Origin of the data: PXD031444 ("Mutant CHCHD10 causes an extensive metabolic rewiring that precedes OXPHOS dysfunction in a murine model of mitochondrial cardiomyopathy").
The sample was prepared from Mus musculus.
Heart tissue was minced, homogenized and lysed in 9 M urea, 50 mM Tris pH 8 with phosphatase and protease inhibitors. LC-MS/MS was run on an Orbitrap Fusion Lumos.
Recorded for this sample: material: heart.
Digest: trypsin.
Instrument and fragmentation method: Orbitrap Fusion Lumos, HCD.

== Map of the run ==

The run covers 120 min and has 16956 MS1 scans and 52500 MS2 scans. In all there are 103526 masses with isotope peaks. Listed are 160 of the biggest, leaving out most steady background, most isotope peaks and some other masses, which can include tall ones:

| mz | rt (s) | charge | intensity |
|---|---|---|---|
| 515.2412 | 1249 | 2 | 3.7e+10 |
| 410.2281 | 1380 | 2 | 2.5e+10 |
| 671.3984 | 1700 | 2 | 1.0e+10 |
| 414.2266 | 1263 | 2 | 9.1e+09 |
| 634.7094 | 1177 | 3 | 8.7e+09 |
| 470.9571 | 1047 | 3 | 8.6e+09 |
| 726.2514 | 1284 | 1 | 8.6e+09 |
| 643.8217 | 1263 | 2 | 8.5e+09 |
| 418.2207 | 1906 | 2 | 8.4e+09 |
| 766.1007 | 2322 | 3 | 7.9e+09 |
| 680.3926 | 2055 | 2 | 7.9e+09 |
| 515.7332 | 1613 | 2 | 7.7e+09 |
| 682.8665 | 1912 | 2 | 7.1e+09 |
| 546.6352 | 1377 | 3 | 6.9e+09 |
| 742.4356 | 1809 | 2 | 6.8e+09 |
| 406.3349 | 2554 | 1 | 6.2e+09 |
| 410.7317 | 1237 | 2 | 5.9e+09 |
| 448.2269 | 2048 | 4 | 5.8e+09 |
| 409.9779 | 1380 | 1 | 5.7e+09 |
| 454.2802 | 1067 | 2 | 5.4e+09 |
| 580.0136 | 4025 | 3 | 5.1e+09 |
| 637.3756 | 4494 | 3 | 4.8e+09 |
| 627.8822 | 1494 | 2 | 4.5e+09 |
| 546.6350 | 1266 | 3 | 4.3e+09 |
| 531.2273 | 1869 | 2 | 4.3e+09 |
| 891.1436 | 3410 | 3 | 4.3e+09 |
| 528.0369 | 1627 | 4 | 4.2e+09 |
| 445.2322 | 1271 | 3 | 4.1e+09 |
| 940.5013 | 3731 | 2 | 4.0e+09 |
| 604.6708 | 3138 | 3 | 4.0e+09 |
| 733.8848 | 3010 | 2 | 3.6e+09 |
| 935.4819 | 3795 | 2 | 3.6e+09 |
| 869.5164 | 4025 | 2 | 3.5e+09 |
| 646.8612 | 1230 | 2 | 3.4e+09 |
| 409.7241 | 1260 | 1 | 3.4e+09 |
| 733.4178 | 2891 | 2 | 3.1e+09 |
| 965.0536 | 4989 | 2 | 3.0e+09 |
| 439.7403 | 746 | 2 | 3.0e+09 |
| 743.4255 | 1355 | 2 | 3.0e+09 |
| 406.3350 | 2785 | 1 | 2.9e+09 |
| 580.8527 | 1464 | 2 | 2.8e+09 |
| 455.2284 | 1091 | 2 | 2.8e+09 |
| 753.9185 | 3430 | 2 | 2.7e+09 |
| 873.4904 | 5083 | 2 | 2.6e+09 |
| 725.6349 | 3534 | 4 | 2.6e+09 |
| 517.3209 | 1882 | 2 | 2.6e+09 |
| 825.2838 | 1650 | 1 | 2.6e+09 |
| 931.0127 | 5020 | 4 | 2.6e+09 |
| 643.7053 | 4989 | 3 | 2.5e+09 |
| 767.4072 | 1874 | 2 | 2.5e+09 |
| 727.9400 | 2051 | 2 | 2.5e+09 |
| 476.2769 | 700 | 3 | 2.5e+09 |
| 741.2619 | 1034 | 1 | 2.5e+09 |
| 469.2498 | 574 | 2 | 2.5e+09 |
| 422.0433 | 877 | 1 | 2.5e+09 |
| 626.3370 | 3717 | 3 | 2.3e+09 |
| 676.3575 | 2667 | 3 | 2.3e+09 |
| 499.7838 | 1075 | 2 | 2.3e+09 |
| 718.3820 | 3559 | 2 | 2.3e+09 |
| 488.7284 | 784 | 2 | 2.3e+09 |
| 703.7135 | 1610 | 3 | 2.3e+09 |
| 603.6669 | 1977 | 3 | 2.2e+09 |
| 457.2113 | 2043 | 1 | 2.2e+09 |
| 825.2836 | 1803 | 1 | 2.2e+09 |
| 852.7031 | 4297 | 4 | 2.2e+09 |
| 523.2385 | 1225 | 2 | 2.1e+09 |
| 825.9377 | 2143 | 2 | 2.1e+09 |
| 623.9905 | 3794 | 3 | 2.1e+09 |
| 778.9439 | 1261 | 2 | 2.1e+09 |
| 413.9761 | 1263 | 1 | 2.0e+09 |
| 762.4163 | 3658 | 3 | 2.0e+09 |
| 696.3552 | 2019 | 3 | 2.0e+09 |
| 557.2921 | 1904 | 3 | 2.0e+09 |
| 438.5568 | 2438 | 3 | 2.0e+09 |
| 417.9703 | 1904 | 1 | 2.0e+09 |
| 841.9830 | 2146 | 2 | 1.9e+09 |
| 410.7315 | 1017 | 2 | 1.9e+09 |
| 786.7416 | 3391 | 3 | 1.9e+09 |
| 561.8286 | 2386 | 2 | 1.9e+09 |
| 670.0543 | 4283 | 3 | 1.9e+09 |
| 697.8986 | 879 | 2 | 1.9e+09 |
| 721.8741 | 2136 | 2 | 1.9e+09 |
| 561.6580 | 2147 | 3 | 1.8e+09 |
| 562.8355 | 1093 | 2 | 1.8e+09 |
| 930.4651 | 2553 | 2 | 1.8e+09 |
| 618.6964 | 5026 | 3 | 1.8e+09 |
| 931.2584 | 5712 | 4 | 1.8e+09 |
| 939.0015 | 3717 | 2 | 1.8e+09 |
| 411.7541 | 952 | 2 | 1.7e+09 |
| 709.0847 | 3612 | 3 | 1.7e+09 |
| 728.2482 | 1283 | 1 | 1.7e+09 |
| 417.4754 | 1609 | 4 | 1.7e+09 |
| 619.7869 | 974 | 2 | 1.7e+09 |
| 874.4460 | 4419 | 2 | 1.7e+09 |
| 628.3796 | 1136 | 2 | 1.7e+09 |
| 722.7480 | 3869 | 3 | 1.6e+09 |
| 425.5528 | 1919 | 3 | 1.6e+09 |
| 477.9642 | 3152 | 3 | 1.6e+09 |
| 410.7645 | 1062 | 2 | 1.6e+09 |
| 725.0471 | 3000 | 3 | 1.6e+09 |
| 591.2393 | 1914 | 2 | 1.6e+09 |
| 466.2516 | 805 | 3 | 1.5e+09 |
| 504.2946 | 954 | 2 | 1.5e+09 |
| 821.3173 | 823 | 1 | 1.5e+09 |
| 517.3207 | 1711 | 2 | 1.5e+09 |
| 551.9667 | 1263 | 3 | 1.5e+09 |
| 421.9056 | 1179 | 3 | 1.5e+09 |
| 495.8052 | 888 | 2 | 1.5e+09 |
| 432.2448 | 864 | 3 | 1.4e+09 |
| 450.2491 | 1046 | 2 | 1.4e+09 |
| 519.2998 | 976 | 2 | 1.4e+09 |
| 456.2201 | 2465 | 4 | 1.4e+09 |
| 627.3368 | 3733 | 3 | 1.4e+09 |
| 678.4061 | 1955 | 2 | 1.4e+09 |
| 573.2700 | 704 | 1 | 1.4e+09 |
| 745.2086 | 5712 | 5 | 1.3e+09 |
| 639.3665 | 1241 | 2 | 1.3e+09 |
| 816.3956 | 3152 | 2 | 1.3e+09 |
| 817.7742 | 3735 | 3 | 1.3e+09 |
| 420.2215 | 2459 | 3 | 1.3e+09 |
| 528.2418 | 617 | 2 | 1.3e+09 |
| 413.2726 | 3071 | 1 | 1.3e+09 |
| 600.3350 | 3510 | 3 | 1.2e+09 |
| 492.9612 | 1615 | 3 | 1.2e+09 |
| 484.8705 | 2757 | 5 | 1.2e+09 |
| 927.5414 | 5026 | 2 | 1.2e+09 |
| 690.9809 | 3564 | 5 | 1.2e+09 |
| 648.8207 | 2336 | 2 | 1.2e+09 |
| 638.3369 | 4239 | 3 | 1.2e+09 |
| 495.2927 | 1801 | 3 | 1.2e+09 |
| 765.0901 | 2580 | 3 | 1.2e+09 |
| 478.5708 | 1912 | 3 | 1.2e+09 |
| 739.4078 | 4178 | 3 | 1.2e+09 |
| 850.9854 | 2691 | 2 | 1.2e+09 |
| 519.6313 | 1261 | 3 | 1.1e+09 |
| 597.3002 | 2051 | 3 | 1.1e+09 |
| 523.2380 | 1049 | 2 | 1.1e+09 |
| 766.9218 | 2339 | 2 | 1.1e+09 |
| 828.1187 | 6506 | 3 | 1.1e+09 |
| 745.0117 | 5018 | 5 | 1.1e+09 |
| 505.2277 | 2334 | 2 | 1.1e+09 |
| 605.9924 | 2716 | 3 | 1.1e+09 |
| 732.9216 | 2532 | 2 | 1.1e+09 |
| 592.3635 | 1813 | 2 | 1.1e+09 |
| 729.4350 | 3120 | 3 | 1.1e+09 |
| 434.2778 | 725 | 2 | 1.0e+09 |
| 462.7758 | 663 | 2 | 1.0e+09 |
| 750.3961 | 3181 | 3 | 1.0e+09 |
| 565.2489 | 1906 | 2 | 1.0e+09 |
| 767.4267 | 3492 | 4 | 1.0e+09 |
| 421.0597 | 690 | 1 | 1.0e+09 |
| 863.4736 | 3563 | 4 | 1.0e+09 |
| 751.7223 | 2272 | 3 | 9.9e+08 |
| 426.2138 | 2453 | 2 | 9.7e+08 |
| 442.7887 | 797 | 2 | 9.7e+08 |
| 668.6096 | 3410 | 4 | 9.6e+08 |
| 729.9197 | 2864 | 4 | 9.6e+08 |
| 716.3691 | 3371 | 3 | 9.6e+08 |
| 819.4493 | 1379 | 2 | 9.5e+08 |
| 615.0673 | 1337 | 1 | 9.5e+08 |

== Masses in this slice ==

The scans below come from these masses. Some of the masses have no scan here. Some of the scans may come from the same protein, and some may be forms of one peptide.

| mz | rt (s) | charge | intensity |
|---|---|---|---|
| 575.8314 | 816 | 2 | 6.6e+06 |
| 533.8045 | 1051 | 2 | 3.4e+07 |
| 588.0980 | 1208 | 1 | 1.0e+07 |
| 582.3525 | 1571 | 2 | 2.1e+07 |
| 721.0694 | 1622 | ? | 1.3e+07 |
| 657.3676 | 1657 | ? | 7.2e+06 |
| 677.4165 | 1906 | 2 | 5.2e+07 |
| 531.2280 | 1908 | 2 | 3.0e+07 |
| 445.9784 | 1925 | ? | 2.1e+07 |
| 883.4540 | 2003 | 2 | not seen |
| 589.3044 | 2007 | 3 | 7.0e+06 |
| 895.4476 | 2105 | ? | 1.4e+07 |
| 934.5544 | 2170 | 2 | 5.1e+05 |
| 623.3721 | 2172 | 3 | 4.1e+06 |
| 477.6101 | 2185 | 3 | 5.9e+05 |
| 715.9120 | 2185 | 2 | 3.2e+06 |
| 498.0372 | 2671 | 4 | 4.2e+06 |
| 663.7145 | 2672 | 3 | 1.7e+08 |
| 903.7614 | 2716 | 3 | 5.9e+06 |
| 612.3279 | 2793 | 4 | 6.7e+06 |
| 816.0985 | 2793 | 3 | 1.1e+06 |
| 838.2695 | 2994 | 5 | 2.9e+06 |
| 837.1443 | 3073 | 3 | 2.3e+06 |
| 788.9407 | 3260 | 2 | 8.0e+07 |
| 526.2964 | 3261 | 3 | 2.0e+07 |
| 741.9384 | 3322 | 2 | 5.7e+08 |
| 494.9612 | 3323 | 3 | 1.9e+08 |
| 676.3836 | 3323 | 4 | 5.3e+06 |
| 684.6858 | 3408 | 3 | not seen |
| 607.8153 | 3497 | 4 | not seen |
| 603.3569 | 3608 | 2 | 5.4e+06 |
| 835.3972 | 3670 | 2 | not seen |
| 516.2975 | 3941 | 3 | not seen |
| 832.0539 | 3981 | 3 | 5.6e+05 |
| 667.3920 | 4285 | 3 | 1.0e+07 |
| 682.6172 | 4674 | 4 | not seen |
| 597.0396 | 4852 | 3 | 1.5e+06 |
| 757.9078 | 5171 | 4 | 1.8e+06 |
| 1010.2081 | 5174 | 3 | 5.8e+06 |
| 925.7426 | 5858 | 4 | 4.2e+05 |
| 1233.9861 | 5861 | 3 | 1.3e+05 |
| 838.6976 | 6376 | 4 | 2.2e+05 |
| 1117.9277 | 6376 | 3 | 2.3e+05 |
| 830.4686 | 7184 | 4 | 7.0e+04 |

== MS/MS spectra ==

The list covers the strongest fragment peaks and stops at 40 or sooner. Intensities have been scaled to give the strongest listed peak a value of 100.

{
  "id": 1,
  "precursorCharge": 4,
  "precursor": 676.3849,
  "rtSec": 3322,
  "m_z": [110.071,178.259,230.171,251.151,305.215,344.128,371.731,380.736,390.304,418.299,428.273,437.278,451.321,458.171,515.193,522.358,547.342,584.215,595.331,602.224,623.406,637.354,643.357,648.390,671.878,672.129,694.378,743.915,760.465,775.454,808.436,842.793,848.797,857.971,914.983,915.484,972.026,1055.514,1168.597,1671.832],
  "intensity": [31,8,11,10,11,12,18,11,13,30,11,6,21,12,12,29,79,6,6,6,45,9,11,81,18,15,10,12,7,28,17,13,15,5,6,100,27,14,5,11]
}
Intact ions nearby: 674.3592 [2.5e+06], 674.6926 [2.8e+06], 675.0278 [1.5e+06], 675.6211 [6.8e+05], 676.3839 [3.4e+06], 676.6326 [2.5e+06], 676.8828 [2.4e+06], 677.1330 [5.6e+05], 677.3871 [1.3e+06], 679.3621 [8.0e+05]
Likeliest peptide: [TMTpro]-EILDSRGNPTVEVDLHTAK[TMTpro] (prob. 85%)
Fragment ions:
451.321	y1
522.358	y2
623.406	y3
760.465	y4
380.736	y4++
437.278	y5++
643.357	y15+++
547.342	b2
775.454	b4
595.331	b8++
694.378	b10++
743.915	b11++
808.436	b12++
857.971	b13++
915.484	b14++
972.026	b15++
371.731	y4-H2O++
428.273	y5-H2O++
671.878	p-H2O++++
672.129	p-NH3++++
251.151	internal LH
110.071	Imm-H
305.215	whole tag

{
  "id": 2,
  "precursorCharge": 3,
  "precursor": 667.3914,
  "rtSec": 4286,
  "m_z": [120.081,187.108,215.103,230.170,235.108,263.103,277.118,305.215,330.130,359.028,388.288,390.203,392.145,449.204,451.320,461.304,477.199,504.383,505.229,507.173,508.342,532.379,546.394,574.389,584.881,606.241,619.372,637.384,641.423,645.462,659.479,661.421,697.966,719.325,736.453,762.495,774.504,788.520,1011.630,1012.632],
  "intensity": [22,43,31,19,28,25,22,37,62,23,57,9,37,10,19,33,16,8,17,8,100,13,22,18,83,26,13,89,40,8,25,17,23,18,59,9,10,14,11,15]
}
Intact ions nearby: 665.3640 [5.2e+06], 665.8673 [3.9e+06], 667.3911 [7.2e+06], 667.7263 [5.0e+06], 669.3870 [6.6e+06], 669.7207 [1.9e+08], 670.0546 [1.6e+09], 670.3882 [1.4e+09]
Likeliest peptide: DVDFELIK[TMTpro]VEGK[TMTpro] (prob. 99%)
Fragment ions:
451.320	y1
508.342	y2
637.384	y3
736.453	y4
584.881	y5++
641.423	y6++
697.966	y7++
215.103	b2
330.130	b3
477.199	b4
606.241	b5
719.325	b6
619.372	y3-H2O
187.108	a2
449.204	a4
235.108	internal DF-CO
263.103	internal DF
277.118	internal FE
390.203	internal FEL
392.145	internal DFE
504.383	internal K[TMTpro]V-CO
505.229	internal DFEL
532.379	internal K[TMTpro]V
546.394	internal IK[TMTpro]
645.462	internal IK[TMTpro]V
659.479	internal LIK[TMTpro]
661.421	internal K[TMTpro]VE
774.504	internal IK[TMTpro]VE
788.520	internal ELIK[TMTpro]
120.081	Imm-F
305.215	whole tag

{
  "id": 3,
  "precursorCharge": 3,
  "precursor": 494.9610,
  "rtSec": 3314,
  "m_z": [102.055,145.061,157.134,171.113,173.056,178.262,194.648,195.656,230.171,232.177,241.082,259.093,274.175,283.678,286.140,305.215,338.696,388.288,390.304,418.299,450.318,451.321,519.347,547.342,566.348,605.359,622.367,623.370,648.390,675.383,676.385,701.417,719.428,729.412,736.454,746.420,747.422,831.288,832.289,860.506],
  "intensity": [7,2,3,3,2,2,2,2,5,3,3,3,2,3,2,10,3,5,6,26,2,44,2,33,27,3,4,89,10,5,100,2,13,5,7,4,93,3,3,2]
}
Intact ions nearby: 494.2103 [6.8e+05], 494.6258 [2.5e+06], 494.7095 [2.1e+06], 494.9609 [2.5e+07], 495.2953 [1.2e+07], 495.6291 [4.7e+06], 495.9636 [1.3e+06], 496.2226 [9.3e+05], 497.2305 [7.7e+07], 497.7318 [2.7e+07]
Likeliest peptide: [TMTpro]-IEEALGDK[TMTpro] (prob. 99%)
Fragment ions:
451.321	y1
566.348	y2
283.678	y2++
623.370	y3
736.454	y4
418.299	b1
547.342	b2
676.385	b3
747.422	b4
860.506	b5
605.359	y3-H2O
719.428	y4-NH3
729.412	b4-H2O
390.304	a1
519.347	a2
648.390	a3
145.061	internal GD-CO
171.113	internal LG
173.056	internal GD
241.082	internal EE-H2O
259.093	internal EE
286.140	internal LGD
102.055	Imm-E
305.215	whole tag

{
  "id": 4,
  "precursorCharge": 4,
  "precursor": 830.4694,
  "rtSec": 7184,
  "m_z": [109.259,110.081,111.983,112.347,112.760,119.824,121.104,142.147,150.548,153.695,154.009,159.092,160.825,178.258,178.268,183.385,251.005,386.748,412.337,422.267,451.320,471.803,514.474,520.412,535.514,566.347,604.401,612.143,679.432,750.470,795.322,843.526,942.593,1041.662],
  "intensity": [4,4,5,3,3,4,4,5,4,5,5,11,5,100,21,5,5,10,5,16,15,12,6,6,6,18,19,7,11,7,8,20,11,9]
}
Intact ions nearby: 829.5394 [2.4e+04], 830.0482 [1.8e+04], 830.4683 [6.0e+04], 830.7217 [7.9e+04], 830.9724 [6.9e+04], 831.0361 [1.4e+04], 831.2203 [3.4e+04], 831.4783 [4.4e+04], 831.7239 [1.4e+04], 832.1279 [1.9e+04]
Likeliest peptide: [TMTpro]-SLVPAAVVWLSYGVSSSYVLADAIDK[TMTpro] (prob. 90%)
Fragment ions:
451.320	y1
566.347	y2
679.432	y3
750.470	y4
604.401	b3
843.526	b6
942.593	b7
1041.662	b8
159.092	Imm-W

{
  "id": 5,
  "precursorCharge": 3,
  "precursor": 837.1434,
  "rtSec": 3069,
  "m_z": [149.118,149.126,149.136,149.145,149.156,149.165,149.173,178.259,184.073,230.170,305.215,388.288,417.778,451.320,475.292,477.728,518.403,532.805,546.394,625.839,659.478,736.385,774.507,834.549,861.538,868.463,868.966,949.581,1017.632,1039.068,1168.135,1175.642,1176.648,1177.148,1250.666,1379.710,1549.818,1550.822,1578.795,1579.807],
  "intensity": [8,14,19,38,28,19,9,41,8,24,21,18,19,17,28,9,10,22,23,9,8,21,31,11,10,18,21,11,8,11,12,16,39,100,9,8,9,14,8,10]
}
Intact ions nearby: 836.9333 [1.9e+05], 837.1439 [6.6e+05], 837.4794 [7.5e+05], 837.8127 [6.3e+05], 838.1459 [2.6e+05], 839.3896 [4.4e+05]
Likeliest peptide: K[TMTpro]ILDSVGIEADDDRLNK[TMTpro] (prob. 99%)
Fragment ions:
451.320	y1
834.549	y4
417.778	y4++
949.581	y5
475.292	y5++
532.805	y6++
1250.666	y8
625.839	y8++
1379.710	y9
1549.818	y11
868.463	y13++
1039.068	y16++
546.394	b2
659.478	b3
774.507	b4
861.538	b5
1017.632	b7
518.403	a2
305.215	whole tag
868.966	y13++ isotope
1550.822	y11 isotope

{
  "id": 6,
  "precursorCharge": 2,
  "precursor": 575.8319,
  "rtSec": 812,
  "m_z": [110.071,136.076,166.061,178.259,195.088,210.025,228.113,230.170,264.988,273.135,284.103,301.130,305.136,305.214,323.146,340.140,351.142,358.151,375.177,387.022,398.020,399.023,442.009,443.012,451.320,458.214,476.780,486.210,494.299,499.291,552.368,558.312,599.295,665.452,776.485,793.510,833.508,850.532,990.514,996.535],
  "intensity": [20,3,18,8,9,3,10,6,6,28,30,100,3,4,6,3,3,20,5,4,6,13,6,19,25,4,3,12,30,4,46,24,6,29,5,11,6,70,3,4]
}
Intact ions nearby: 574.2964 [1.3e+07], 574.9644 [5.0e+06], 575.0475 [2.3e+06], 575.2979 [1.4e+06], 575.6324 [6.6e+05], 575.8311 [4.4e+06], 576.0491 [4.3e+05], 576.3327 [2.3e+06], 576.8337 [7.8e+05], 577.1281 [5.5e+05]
Likeliest peptide: YHGQLTK[TMTpro] (prob. 99%)
Fragment ions:
451.320	y1
552.368	y2
665.452	y3
793.510	y4
850.532	y5
494.299	y6++
301.130	b2
358.151	b3
486.210	b4
599.295	b5
776.485	y4-NH3
833.508	y5-NH3
340.140	b3-H2O
273.135	a2
458.214	a4
195.088	internal HG
323.146	internal HGQ
110.071	Imm-H
136.076	Imm-Y
305.214	whole tag

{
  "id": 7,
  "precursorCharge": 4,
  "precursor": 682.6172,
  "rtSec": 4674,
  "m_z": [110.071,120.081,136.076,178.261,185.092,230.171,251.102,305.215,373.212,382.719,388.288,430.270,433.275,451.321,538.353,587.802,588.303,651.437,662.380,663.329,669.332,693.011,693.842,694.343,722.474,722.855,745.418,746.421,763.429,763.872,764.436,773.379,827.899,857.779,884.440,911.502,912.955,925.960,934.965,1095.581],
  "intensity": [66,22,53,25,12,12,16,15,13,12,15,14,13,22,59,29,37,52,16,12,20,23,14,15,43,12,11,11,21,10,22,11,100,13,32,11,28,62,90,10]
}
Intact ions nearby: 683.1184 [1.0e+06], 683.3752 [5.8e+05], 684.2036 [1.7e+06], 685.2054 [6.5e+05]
Likeliest peptide: [TMTpro]-STFEEEGREVADITHALSK[TMTpro] (prob. 90%)
Fragment ions:
451.321	y1
538.353	y2
651.437	y3
722.474	y4
430.270	y5++
827.899	b12++
884.440	b13++
934.965	b14++
669.332	b15+++
693.011	b16+++
925.960	b14-H2O++
110.071	Imm-H
120.081	Imm-F
305.215	whole tag

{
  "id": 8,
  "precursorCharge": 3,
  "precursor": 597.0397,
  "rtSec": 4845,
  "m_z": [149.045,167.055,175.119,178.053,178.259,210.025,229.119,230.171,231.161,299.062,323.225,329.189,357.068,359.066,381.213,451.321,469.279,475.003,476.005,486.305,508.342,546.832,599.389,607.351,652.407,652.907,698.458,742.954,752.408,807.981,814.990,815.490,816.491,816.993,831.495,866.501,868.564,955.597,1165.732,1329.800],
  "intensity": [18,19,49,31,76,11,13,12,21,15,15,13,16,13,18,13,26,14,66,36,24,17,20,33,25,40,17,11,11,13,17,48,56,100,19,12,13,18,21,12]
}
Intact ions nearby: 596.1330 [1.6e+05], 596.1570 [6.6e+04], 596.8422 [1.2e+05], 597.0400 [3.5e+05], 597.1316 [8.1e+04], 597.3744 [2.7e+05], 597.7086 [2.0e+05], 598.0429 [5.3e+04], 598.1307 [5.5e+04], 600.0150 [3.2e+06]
Likeliest peptide: [TMTpro]-RYPLSGLVLPTLR (prob. 99%)
Fragment ions:
175.119	y1
486.305	y4
599.389	y5
698.458	y6
868.564	y8
955.597	y9
1165.732	y11
231.161	b1++
652.407	b9++
469.279	y4-NH3
607.351	b2-NH3
652.907	b9++ isotope

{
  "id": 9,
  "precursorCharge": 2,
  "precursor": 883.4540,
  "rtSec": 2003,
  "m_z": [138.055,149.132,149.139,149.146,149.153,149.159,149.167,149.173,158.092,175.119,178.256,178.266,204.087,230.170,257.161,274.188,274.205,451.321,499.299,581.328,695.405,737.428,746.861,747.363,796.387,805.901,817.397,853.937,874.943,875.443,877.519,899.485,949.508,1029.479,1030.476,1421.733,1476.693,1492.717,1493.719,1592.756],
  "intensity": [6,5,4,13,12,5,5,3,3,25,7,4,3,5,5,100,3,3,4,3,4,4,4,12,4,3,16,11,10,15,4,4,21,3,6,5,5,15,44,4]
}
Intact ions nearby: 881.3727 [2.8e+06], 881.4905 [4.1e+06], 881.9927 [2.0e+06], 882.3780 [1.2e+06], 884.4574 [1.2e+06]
Likeliest peptide: [TMTpro]-FERPDGSHFDVR (prob. 90%)
Fragment ions:
175.119	y1
274.188	y2
817.397	y7
1029.479	y9
581.328	b2
737.428	b3
949.508	b5
1492.717	b10
746.861	b10++
158.092	y1-NH3
257.161	y2-NH3
874.943	p-NH3++
875.443	p-NH3++ isotope

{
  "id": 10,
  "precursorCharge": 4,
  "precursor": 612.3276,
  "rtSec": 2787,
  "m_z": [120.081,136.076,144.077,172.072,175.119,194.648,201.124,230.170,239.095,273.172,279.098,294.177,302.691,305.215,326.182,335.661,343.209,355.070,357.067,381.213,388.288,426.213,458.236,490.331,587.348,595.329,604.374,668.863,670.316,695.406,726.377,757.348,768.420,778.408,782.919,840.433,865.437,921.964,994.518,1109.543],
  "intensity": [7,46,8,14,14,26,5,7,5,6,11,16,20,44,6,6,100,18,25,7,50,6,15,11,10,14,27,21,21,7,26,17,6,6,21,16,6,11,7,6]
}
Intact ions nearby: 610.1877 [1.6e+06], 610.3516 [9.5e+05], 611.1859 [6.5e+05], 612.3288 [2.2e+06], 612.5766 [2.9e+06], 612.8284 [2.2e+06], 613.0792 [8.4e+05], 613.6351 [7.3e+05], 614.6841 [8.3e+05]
Likeliest peptide: NGK[TMTpro]YDLDFK[TMTpro]SPDDPAR (prob. 99%)
Fragment ions:
175.119	y1
343.209	y3
458.236	y4
670.316	y6
335.661	y6++
757.348	y7
595.329	y8++
668.863	y9++
726.377	y10++
782.919	y11++
840.433	y12++
921.964	y13++
172.072	b2
604.374	b3
302.691	b3++
326.182	y3-NH3
587.348	b3-NH3
294.177	b3-NH3++
865.437	b5-NH3
144.077	a2
279.098	internal YD
490.331	internal GK[TMTpro]
695.406	internal DFK[TMTpro]
768.420	internal GK[TMTpro]YD
120.081	Imm-F
136.076	Imm-Y
305.215	whole tag

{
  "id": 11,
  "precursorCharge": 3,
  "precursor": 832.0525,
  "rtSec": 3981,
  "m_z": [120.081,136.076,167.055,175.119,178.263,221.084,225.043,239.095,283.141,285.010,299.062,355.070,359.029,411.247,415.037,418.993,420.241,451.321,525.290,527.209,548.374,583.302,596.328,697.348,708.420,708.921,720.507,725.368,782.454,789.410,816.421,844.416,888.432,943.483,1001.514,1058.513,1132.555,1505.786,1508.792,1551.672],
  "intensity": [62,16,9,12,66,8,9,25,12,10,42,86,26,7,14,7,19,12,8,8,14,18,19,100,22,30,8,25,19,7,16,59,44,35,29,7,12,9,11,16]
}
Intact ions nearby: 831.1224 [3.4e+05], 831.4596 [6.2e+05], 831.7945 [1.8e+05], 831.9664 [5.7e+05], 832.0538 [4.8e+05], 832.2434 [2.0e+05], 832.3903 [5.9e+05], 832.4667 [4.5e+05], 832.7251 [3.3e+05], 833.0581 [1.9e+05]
Likeliest peptide: [TMTpro]-DYNFVN[Deamidated]GSC[Carbamidomethyl]MLYEANHVR (prob. 98%)
Fragment ions:
175.119	y1
411.247	y3
525.290	y4
596.328	y5
725.368	y6
888.432	y7
1001.514	y8
1132.555	y9
1551.672	y13
420.241	b1
583.302	b2
697.348	b3
844.416	b4
943.483	b5
1058.513	b6
816.421	a4
120.081	Imm-F
136.076	Imm-Y

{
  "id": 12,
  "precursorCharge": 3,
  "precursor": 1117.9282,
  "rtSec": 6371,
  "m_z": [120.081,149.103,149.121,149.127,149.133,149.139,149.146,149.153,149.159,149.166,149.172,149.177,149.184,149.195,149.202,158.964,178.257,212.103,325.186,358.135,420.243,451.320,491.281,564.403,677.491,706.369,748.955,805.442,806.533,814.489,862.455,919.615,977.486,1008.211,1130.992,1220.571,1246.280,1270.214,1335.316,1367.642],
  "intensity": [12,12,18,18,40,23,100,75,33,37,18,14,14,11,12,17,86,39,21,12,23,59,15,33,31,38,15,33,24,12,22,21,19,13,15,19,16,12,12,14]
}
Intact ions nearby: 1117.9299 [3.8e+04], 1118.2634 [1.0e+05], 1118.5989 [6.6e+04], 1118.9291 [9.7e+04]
Likeliest peptide: [TMTpro]-DATNVGDEGGFAPNILENNEALELLK[TMTpro] (prob. 99%)
Fragment ions:
451.320	y1
564.403	y2
677.491	y3
806.533	y4
919.615	y5
420.243	b1
491.281	b2
706.369	b4
805.442	b5
862.455	b6
977.486	b7
1220.571	b10
1367.642	b11
325.186	internal PNI
358.135	internal ENN
120.081	Imm-F

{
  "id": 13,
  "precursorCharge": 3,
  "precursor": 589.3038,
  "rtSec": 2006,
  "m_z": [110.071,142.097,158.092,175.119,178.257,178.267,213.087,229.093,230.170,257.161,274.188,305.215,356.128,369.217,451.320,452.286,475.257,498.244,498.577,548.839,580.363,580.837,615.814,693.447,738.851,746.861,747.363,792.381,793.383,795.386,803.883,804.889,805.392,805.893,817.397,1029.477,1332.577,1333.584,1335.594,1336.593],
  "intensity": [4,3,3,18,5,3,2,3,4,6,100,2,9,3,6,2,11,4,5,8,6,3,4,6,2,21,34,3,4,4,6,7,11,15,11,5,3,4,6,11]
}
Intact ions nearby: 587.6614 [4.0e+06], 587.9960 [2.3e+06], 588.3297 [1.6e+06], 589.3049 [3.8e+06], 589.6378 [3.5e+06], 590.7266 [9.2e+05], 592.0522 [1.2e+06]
The same neutral mass as scan 9, in a different charge state and at about the same time. Recurring here: scan 9's b10++, y1, y2, y7 and y9.
Likeliest peptide: [TMTpro]-FERPDGSHFDVR (prob. 99%)
Fragment ions:
175.119	y1
274.188	y2
817.397	y7
1029.477	y9
452.286	b1
369.217	b3++
475.257	b5++
615.814	b8++
746.861	b10++
158.092	y1-NH3
257.161	y2-NH3
213.087	internal PD
110.071	Imm-H
305.215	whole tag
747.363	b10++ isotope

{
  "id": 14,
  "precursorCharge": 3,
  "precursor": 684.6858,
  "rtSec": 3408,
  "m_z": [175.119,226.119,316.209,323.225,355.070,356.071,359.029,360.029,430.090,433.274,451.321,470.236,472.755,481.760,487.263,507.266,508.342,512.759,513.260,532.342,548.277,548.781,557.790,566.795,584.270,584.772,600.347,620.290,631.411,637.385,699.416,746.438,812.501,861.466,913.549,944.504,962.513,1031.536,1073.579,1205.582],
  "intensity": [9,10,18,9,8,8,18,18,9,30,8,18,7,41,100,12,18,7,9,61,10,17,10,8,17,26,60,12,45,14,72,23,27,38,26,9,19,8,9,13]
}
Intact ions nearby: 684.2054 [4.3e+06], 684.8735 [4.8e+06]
Likeliest peptide: [TMTpro]-C[Carbamidomethyl]LEDM[Oxidation]FDALEGK[TMTpro] (prob. 90%)
Fragment ions:
451.321	y1
508.342	y2
637.385	y3

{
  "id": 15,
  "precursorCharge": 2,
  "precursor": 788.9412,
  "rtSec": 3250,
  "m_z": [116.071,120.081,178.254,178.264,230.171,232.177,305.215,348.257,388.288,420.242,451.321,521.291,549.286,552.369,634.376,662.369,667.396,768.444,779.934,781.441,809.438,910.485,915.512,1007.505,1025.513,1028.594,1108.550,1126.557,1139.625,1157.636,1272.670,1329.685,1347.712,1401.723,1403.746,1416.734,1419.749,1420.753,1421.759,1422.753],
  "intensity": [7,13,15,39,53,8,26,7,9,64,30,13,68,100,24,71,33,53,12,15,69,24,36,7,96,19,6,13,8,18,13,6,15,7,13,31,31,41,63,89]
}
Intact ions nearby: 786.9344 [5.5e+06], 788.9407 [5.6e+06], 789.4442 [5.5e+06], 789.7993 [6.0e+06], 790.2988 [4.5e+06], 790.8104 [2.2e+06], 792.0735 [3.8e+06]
Likeliest peptide: [TMTpro]-DELFTDTK[TMTpro] (prob. 99%)
Fragment ions:
451.321	y1
552.369	y2
667.396	y3
768.444	y4
915.512	y5
1028.594	y6
1157.636	y7
420.242	b1
549.286	b2
662.369	b3
809.438	b4
910.485	b5
1025.513	b6
1126.557	b7
1139.625	y7-H2O
1007.505	b6-H2O
1108.550	b7-H2O
521.291	a2
634.376	a3
781.441	a4
779.934	p-H2O++
120.081	Imm-F
305.215	whole tag

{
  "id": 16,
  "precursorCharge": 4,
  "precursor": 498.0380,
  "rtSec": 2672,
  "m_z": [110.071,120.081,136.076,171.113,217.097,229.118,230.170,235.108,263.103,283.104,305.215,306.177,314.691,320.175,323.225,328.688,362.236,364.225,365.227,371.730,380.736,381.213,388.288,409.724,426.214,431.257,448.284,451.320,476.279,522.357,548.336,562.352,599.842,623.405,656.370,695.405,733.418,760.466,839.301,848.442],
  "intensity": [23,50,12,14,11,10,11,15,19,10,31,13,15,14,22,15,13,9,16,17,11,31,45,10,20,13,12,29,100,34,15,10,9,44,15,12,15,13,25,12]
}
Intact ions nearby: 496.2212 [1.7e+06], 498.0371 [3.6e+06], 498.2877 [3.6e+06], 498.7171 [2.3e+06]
Against scan 1, the neutral mass is about 713.39 Da lighter. The peaks in common include that scan's y1, y2, y3, y4 and y4++.
Likeliest peptide: [TMTpro]-GNPTVEVDLHTAK[TMTpro] (prob. 99%)
Fragment ions:
451.320	y1
522.357	y2
623.405	y3
760.466	y4
380.736	y4++
362.236	b1
476.279	b2
371.730	y4-H2O++
599.842	y8-H2O++
656.370	b4-H2O
448.284	a2
110.071	Imm-H
305.215	whole tag

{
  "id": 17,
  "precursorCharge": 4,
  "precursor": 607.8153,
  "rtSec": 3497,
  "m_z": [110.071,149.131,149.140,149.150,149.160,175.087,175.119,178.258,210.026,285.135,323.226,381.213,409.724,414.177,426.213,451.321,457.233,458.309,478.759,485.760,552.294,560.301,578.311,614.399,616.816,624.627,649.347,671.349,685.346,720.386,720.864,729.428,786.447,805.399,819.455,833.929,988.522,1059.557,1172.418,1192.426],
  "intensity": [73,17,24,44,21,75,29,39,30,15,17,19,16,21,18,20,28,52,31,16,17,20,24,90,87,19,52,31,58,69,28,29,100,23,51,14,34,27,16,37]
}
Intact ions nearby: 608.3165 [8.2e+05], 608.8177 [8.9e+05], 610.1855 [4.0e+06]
Likeliest peptide: [TMTpro]-DGTAAVHFEHAW[Oxidation]GDGVAVLR (prob. 90%)
Fragment ions:
175.119	y1
458.309	y4
614.399	y6
729.428	y7
786.447	y8
988.522	y9
1059.557	y10
805.399	y14++
578.311	b3
649.347	b4
720.386	b5
819.455	b6
478.759	b7++
552.294	b8++
616.816	b9++
685.346	b10++
457.233	b10+++
720.864	b11++
624.627	b15+++
485.760	y9-H2O++
560.301	b3-H2O
285.135	internal HF
414.177	internal HFE
110.071	Imm-H

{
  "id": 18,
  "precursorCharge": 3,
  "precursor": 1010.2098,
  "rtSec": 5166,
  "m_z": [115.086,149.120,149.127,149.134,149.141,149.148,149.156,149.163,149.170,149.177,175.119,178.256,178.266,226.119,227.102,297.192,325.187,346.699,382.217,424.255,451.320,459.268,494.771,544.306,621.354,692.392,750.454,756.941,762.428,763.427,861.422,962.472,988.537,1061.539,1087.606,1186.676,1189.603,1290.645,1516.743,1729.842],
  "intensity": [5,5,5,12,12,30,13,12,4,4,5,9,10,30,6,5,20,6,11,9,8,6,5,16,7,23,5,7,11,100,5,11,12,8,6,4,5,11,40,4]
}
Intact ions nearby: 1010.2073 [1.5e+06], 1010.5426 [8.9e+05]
Likeliest peptide: [TMTpro]-STQAAPQVVLNVPETQVTC[Carbamidomethyl]LENGLR (prob. 99%)
Fragment ions:
175.119	y1
459.268	y4
861.422	y7
962.472	y8
1061.539	y9
1189.603	y10
1290.645	y11
1516.743	y13
1729.842	y15
621.354	b3
692.392	b4
763.427	b5
988.537	b7
1087.606	b8
1186.676	b9
226.119	internal PQ
227.102	internal PE
325.187	internal PQV
424.255	internal PQVV

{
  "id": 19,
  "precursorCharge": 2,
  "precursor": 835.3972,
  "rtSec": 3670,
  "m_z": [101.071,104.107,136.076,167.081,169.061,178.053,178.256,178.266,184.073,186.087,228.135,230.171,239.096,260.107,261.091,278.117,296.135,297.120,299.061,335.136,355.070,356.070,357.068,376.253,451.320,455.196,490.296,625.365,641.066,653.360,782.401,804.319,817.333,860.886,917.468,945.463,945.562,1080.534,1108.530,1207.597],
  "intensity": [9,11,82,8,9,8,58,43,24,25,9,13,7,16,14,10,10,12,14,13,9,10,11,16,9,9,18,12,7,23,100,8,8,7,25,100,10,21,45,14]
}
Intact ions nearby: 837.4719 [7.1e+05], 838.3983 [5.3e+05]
Likeliest peptide: [TMTpro]-ANYEYYVQGQM (prob. 99%)
Fragment ions:
278.117	y2
335.136	y3
376.253	b1
490.296	b2
653.360	b3
782.401	b4
945.463	b5
1108.530	b6
1207.597	b7
260.107	y2-H2O
261.091	y2-NH3
625.365	a3
917.468	a5
1080.534	a6
186.087	internal QG
228.135	internal VQ
101.071	Imm-Q
136.076	Imm-Y

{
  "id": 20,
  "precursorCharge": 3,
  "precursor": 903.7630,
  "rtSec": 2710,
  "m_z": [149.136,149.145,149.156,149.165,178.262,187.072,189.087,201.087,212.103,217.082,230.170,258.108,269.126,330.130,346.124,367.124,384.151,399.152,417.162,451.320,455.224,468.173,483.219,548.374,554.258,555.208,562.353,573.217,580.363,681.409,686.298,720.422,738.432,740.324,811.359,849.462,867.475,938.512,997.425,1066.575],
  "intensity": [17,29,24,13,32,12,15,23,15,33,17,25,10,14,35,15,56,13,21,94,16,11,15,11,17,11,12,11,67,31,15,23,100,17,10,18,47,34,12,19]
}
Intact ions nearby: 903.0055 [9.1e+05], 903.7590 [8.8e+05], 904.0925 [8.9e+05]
Likeliest peptide: SEEASSLPNGDVAGEAEGAAEGTEK[TMTpro] (prob. 90%)
Fragment ions:
451.320	y1
580.363	y2
681.409	y3
738.432	y4
867.475	y5
938.512	y6
1066.575	y8
217.082	b2
346.124	b3
417.162	b4
562.353	y2-H2O
720.422	y4-H2O
849.462	y5-H2O
399.152	b4-H2O
573.217	b6-H2O
686.298	b7-H2O
189.087	a2
187.072	internal GE
201.087	internal EA
212.103	internal PN
258.108	internal AGE
269.126	internal PNG
330.130	internal EEA
384.151	internal PNGD
483.219	internal PNGDV
554.258	internal PNGDVA

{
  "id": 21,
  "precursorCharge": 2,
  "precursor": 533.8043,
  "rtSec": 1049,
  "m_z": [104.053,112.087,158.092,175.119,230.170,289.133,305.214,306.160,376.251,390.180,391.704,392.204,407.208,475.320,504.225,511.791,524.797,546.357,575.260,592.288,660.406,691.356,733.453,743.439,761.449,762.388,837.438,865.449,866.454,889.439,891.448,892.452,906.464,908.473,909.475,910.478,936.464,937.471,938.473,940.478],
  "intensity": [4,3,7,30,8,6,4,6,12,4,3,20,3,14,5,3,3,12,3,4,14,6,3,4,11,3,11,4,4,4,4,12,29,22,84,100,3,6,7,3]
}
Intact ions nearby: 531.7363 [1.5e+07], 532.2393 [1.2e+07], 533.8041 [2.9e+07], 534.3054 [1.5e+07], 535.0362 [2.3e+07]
Likeliest peptide: [TMTpro]-AVANTMR (prob. 99%)
Fragment ions:
175.119	y1
306.160	y2
407.208	y3
592.288	y5
691.356	y6
376.251	b1
475.320	b2
546.357	b3
660.406	b4
761.449	b5
158.092	y1-NH3
289.133	y2-NH3
390.180	y3-NH3
504.225	y4-NH3
575.260	y5-NH3
743.439	b5-H2O
733.453	a5
524.797	p-H2O++
104.053	Imm-M
112.087	Imm-R-NH3
305.214	whole tag

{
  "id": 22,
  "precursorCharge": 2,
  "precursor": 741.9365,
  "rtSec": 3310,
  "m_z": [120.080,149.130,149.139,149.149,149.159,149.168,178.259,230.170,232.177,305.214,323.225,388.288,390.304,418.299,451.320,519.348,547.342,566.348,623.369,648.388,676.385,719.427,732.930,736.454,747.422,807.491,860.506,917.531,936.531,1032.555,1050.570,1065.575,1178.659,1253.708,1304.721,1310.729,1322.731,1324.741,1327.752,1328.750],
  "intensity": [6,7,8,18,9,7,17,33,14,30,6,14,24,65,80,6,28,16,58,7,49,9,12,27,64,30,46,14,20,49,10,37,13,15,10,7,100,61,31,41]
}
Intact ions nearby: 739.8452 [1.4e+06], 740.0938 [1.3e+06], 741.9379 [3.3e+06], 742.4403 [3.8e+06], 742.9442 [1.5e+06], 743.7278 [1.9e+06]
Same neutral mass as scan 3, at another charge and at about the same time. Shared peaks include scan 3's b2, b3, b4, b5, y1, y2, y3 and y4.
Likeliest peptide: [TMTpro]-IEEALGDK[TMTpro] (prob. 99%)
Fragment ions:
451.320	y1
566.348	y2
623.369	y3
736.454	y4
807.491	y5
936.531	y6
1065.575	y7
418.299	b1
547.342	b2
676.385	b3
747.422	b4
860.506	b5
917.531	b6
1032.555	b7
719.427	y4-NH3
390.304	a1
519.348	a2
648.388	a3
732.930	p-H2O++
305.214	whole tag

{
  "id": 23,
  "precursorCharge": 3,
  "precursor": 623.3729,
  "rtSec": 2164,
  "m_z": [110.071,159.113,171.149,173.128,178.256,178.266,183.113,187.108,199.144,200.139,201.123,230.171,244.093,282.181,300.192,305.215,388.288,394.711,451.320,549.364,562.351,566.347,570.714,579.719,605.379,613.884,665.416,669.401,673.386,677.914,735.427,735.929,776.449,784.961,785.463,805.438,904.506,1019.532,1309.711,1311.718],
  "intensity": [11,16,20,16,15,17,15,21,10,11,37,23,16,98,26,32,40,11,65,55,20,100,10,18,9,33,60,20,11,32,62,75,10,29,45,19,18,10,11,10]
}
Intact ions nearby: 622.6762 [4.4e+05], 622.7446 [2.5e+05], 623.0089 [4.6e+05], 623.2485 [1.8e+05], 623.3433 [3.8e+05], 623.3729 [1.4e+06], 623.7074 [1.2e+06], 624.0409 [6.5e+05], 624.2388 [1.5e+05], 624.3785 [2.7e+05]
Likeliest peptide: LSVVDQEK[TMTpro]VDK[TMTpro] (prob. 99%)
Fragment ions:
451.320	y1
566.347	y2
665.416	y3
549.364	y4++
613.884	y5++
677.914	y6++
735.427	y7++
784.961	y8++
201.123	b2
300.192	b3
669.401	y6-NH3++
776.449	y8-NH3++
183.113	b2-H2O
282.181	b3-H2O
173.128	a2
159.113	internal SV-CO
171.149	internal VV-CO
187.108	internal SV
199.144	internal VV
244.093	internal DQ
562.351	internal EK[TMTpro]
805.438	internal DQEK[TMTpro]
305.215	whole tag
735.929	y7++ isotope
785.463	y8++ isotope

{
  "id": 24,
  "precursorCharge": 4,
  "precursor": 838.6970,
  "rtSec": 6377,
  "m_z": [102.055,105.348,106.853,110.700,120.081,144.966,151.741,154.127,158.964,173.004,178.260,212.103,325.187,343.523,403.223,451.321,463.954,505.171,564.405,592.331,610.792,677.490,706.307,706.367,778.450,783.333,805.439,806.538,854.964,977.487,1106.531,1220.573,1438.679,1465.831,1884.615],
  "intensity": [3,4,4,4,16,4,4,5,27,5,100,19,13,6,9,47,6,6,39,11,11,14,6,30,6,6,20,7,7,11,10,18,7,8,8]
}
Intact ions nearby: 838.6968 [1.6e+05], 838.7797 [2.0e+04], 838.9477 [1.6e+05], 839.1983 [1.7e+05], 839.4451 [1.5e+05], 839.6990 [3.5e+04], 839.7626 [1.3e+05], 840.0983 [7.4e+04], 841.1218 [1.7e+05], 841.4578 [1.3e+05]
Same neutral mass as scan 12, at another charge and at about the same time. Shared peaks include that scan's b4, b5, b7, b10, y1, y2, y3 and y4.
Likeliest peptide: [TMTpro]-DATNVGDEGGFAPNILENNEALELLK[TMTpro] (prob. 90%)
Fragment ions:
451.321	y1
564.405	y2
677.490	y3
806.538	y4
592.331	b3
706.367	b4
805.439	b5
977.487	b7
1106.531	b8
1220.573	b10
1438.679	b12
212.103	internal PN
325.187	internal PNI
102.055	Imm-E
120.081	Imm-F

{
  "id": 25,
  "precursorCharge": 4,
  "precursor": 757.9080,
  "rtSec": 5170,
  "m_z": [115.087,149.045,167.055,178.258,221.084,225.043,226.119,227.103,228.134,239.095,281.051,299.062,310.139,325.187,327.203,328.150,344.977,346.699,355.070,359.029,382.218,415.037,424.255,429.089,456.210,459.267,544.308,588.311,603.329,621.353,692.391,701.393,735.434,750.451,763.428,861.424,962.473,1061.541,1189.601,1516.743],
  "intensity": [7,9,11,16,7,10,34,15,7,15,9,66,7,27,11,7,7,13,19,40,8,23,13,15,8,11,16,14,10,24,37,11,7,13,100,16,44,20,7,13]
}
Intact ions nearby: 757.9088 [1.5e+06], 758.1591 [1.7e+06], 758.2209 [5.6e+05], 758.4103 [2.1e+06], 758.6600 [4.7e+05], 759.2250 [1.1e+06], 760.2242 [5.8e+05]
The same neutral mass as scan 18, at another charge and at about the same time. Recurring here: scan 18's b4, b5, y4, y7, y8, y9, y10 and y13.
Likeliest peptide: [TMTpro]-STQAAPQVVLNVPETQVTC[Carbamidomethyl]LENGLR (prob. 90%)
Fragment ions:
459.267	y4
588.311	y5
701.393	y6
861.424	y7
962.473	y8
1061.541	y9
1189.601	y10
1516.743	y13
621.353	b3
692.391	b4
763.428	b5
735.434	a5
310.139	internal PET-H2O
325.187	internal PQV
327.203	internal QVV
328.150	internal PET
424.255	internal PQVV
456.210	internal PETQ

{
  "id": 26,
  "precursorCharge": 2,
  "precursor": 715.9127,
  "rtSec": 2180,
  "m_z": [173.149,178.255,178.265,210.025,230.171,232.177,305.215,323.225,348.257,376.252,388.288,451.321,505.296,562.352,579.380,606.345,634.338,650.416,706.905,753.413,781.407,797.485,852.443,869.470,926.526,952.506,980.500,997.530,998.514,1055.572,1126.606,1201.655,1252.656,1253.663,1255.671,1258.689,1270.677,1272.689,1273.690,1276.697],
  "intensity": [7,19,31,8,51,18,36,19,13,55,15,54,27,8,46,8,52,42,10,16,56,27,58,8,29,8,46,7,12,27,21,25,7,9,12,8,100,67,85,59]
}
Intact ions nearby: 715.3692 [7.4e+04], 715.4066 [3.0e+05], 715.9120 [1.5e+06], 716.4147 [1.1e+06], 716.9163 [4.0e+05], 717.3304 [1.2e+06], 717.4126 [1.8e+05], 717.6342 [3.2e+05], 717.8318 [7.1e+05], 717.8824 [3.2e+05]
Likeliest peptide: [TMTpro]-AEEFAQK[TMTpro] (prob. 99%)
Fragment ions:
451.321	y1
579.380	y2
650.416	y3
797.485	y4
926.526	y5
1055.572	y6
376.252	b1
505.296	b2
634.338	b3
781.407	b4
852.443	b5
980.500	b6
562.352	y2-NH3
348.257	a1
606.345	a3
753.413	a4
952.506	a6
706.905	p-H2O++
305.215	whole tag

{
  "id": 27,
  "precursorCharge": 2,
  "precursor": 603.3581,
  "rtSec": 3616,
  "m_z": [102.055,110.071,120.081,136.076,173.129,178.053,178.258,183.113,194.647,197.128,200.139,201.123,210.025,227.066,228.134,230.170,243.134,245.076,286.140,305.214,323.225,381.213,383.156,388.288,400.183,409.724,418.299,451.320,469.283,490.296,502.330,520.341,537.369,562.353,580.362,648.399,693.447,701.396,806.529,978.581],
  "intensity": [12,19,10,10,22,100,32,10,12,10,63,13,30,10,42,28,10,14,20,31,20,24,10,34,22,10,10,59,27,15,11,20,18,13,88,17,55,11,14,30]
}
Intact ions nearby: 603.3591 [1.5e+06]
Likeliest peptide: NLGDLLEK[TMTpro] (prob. 99%)
Fragment ions:
451.320	y1
580.362	y2
693.447	y3
806.529	y4
978.581	y6
228.134	b2
400.183	b4
562.353	y2-H2O
383.156	b4-NH3
200.139	a2
286.140	internal LGD
102.055	Imm-E
305.214	whole tag

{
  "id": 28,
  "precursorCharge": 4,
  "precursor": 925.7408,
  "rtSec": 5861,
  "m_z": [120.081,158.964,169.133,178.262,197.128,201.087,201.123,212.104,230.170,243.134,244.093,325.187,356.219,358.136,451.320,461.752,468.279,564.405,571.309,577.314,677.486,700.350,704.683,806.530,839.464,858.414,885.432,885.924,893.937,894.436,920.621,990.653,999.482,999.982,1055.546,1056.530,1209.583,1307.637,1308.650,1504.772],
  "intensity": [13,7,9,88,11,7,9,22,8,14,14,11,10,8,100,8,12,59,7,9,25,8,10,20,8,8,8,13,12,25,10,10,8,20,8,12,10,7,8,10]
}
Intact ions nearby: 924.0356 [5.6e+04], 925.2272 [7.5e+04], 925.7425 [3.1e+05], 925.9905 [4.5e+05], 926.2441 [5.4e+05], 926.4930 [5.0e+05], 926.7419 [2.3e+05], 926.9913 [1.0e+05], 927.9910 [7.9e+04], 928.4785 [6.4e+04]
Relative to scan 12, this peptide measures about 348.17 Da heavier. Shared peaks include that scan's y1, y2, y3 and y4. Moved by the same mass: that scan's b2 to 839.464 (b5 here).
Likeliest peptide: YGK[TMTpro]DATNVGDEGGFAPNILENNEALELLK[TMTpro] (prob. 90%)
Fragment ions:
451.320	y1
564.405	y2
677.486	y3
806.530	y4
990.653	y6
839.464	b5
577.314	b8++
858.414	b14++
893.937	b15++
999.482	b17++
461.752	b6-H2O++
1308.650	b10-NH3
201.087	internal EA
212.104	internal PN
243.134	internal LE
244.093	internal EN
325.187	internal PNI
356.219	internal ILE
358.136	internal ENN
120.081	Imm-F
894.436	b15++ isotope

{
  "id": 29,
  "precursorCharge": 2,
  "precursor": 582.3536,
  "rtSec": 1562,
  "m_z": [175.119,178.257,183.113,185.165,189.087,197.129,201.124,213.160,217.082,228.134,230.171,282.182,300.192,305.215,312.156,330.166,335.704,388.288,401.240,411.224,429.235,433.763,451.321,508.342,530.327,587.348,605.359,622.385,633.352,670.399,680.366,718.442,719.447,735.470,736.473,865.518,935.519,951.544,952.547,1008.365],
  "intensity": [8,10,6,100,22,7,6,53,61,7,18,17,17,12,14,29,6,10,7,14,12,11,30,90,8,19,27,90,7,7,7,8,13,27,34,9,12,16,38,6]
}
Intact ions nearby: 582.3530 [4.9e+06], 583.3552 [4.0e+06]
Likeliest peptide: VISELNGK[TMTpro] (prob. 99%)
Fragment ions:
451.321	y1
508.342	y2
622.385	y3
735.470	y4
951.544	y6
213.160	b2
300.192	b3
429.235	b4
605.359	y3-NH3
718.442	y4-NH3
282.182	b3-H2O
411.224	b4-H2O
185.165	a2
401.240	a4
183.113	internal IS-H2O
189.087	internal SE-CO
201.124	internal IS
217.082	internal SE
228.134	internal LN
312.156	internal ISE-H2O
330.166	internal ISE
305.215	whole tag

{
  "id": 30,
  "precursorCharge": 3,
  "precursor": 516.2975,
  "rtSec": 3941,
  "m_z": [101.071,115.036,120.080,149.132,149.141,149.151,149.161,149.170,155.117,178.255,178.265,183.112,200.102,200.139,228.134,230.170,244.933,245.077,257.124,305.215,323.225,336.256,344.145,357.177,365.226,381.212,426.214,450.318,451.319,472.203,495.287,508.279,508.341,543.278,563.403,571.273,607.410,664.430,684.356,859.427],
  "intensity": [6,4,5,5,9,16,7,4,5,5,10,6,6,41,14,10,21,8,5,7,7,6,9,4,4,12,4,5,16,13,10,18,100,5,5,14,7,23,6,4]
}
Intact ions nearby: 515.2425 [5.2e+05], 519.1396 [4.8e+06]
Likeliest peptide: NIEDVIAQGVGK[TMTpro] (prob. 99%)
Fragment ions:
451.319	y1
508.341	y2
607.410	y3
664.430	y4
228.134	b2
357.177	b3
472.203	b4
571.273	b5
684.356	b6
200.139	a2
543.278	a5
200.102	internal AQ
245.077	internal ED
257.124	internal AQG
344.145	internal EDV
101.071	Imm-Q
305.215	whole tag

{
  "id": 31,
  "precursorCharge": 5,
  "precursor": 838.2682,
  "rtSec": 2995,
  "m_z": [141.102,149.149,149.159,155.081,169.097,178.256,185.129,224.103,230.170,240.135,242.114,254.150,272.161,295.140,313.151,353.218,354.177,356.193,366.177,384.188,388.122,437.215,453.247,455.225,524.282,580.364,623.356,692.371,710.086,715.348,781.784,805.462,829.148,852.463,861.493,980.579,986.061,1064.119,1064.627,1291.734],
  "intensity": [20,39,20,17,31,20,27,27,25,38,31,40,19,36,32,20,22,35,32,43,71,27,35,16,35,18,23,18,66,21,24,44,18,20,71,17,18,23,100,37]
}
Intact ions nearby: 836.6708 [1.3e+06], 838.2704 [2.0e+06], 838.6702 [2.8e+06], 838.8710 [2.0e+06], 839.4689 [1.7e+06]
Likeliest peptide: LASVPAGGAVAVSAAPGSAAPAAGSAPAAAEEK[TMTpro]K[TMTpro]DEK[TMTpro] (prob. 90%)
Fragment ions:
580.364	y2
980.579	y9++
1064.627	y11++
710.086	y11+++
781.784	y14+++
805.462	y15+++
829.148	y16+++
1291.734	y17++
861.493	y17+++
185.129	b2
272.161	b3
254.150	b3-H2O
353.218	b4-H2O
224.103	internal PGS-H2O
240.135	internal AAP
242.114	internal PGS
313.151	internal APGS
354.177	internal PAGGA
384.188	internal PGSAA
453.247	internal PAGGAV
455.225	internal PAAGSA

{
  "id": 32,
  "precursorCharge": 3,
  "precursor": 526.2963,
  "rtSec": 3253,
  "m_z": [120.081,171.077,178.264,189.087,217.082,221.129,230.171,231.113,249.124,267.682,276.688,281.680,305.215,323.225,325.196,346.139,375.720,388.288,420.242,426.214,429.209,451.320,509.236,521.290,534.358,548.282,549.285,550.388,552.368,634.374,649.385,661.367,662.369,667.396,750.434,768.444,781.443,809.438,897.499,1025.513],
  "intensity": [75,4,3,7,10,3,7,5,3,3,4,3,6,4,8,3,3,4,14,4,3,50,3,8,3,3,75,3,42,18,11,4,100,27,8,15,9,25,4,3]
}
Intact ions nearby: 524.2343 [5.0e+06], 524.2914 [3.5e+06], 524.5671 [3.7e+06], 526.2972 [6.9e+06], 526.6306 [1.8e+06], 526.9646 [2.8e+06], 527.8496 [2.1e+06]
The same neutral mass as scan 15, at another charge and at about the same time. Recurring here: that scan's b2, b3, b4, b6, y1, y2, y3 and y4.
Likeliest peptide: [TMTpro]-DELFTDTK[TMTpro] (prob. 99%)
Fragment ions:
451.320	y1
552.368	y2
276.688	y2++
667.396	y3
768.444	y4
420.242	b1
549.285	b2
662.369	b3
809.438	b4
1025.513	b6
534.358	y2-H2O
267.682	y2-H2O++
649.385	y3-H2O
325.196	y3-H2O++
750.434	y4-H2O
375.720	y4-H2O++
897.499	y5-H2O
521.290	a2
634.374	a3
781.443	a4
189.087	internal TD-CO
217.082	internal TD
221.129	internal FT-CO
231.113	internal FT-H2O
249.124	internal FT
120.081	Imm-F
305.215	whole tag

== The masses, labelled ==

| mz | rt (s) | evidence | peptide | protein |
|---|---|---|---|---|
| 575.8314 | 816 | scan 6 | YHGQLTK[TMTpro] | Cpt2 |
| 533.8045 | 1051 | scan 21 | [TMTpro]-AVANTMR | Cct5 |
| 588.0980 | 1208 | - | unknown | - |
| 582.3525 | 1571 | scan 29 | VISELNGK[TMTpro] | Rplp2 |
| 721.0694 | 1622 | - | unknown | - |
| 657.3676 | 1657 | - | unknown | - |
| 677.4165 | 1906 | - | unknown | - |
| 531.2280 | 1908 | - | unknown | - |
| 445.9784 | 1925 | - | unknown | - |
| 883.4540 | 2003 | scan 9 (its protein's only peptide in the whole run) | [TMTpro]-FERPDGSHFDVR | Poldip2 (rests on one peptide) |
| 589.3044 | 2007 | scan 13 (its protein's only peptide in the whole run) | [TMTpro]-FERPDGSHFDVR | Poldip2 (rests on one peptide) |
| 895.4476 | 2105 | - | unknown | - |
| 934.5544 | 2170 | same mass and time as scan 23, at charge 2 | LSVVDQEK[TMTpro]VDK[TMTpro] | Eno3 |
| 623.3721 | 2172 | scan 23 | LSVVDQEK[TMTpro]VDK[TMTpro] | Eno3 |
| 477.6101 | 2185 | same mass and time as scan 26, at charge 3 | [TMTpro]-AEEFAQK[TMTpro] | Dhdh |
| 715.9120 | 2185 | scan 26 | [TMTpro]-AEEFAQK[TMTpro] | Dhdh |
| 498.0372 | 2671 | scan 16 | [TMTpro]-GNPTVEVDLHTAK[TMTpro] | Eno3 |
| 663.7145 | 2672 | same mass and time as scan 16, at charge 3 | [TMTpro]-GNPTVEVDLHTAK[TMTpro] | Eno3 |
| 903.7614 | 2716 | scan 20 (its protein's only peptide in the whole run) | SEEASSLPNGDVAGEAEGAAEGTEK[TMTpro] | Sh3bgr (rests on one peptide) |
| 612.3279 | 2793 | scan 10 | NGK[TMTpro]YDLDFK[TMTpro]SPDDPAR | Eno3 |
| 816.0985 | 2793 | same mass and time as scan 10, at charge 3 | NGK[TMTpro]YDLDFK[TMTpro]SPDDPAR | Eno3 |
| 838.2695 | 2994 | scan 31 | LASVPAGGAVAVSAAPGSAAPAAGSAPAAAEEK[TMTpro]K[TMTpro]DEK[TMTpro] | Rplp2 |
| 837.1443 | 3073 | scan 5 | K[TMTpro]ILDSVGIEADDDRLNK[TMTpro] | Rplp2 |
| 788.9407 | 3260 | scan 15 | [TMTpro]-DELFTDTK[TMTpro] | Cpt2 |
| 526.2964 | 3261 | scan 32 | [TMTpro]-DELFTDTK[TMTpro] | Cpt2 |
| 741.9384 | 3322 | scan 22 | [TMTpro]-IEEALGDK[TMTpro] | Eno3 |
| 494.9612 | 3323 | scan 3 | [TMTpro]-IEEALGDK[TMTpro] | Eno3 |
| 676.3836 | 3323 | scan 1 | [TMTpro]-EILDSRGNPTVEVDLHTAK[TMTpro] | Eno3 |
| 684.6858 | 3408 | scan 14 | [TMTpro]-C[Carbamidomethyl]LEDM[Oxidation]FDALEGK[TMTpro] | Cpt2 |
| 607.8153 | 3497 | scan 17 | [TMTpro]-DGTAAVHFEHAW[Oxidation]GDGVAVLR | Cpt2 |
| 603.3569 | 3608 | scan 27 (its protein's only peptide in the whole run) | NLGDLLEK[TMTpro] | Poglut3 (rests on one peptide) |
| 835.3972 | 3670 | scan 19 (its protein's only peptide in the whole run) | [TMTpro]-ANYEYYVQGQM | Nup133 (rests on one peptide) |
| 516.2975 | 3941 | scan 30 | NIEDVIAQGVGK[TMTpro] | Rplp2 |
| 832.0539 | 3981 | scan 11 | [TMTpro]-DYNFVN[Deamidated]GSC[Carbamidomethyl]MLYEANHVR | Dhdh |
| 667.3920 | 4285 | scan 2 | DVDFELIK[TMTpro]VEGK[TMTpro] | Cct5 |
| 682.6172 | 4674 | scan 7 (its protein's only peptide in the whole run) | [TMTpro]-STFEEEGREVADITHALSK[TMTpro] | Rab3gap1 (rests on one peptide) |
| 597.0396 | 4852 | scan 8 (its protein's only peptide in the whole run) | [TMTpro]-RYPLSGLVLPTLR | Agps (rests on one peptide) |
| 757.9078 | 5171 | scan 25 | [TMTpro]-STQAAPQVVLNVPETQVTC[Carbamidomethyl]LENGLR | Pmpcb |
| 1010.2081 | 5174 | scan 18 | [TMTpro]-STQAAPQVVLNVPETQVTC[Carbamidomethyl]LENGLR | Pmpcb |
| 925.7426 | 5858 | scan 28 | YGK[TMTpro]DATNVGDEGGFAPNILENNEALELLK[TMTpro] | Eno3 |
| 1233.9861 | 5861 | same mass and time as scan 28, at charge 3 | YGK[TMTpro]DATNVGDEGGFAPNILENNEALELLK[TMTpro] | Eno3 |
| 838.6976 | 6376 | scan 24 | [TMTpro]-DATNVGDEGGFAPNILENNEALELLK[TMTpro] | Eno3 |
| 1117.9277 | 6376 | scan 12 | [TMTpro]-DATNVGDEGGFAPNILENNEALELLK[TMTpro] | Eno3 |
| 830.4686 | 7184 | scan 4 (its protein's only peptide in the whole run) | [TMTpro]-SLVPAAVVWLSYGVSSSYVLADAIDK[TMTpro] | Mtfp1 (rests on one peptide) |

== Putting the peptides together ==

- Scans 1, 3, 10, 12, 16, 22, 23, 24 and 28: 7 peptides of Beta-enolase (Eno3, P21550). These scans cover residues 10-28, 82-92, 200-228, 254-269 and 413-420 of its 434 residues.
- Scans 2 and 21: 2 peptides of T-complex protein 1 subunit epsilon (Cct5, P80316). These scans cover residues 43-49 and 203-214 of its 541 residues.
- Scans 5, 29, 30 and 31: 4 peptides of Large ribosomal subunit protein P2 (Rplp2, P99027). These scans cover residues 25-98 of its 115 residues.
- Scans 6, 14, 15, 17 and 32: 4 peptides of Carnitine O-palmitoyltransferase 2, mitochondrial (Cpt2, P52825). These scans cover residues 232-239, 363-382, 538-544 and 643-654 of its 658 residues.
- Scans 11 and 26: 2 peptides of Trans-1,2-dihydrobenzene-1,2-diol dehydrogenase (Dhdh, Q9DBB8). These scans cover residues 42-48 and 275-292 of its 333 residues.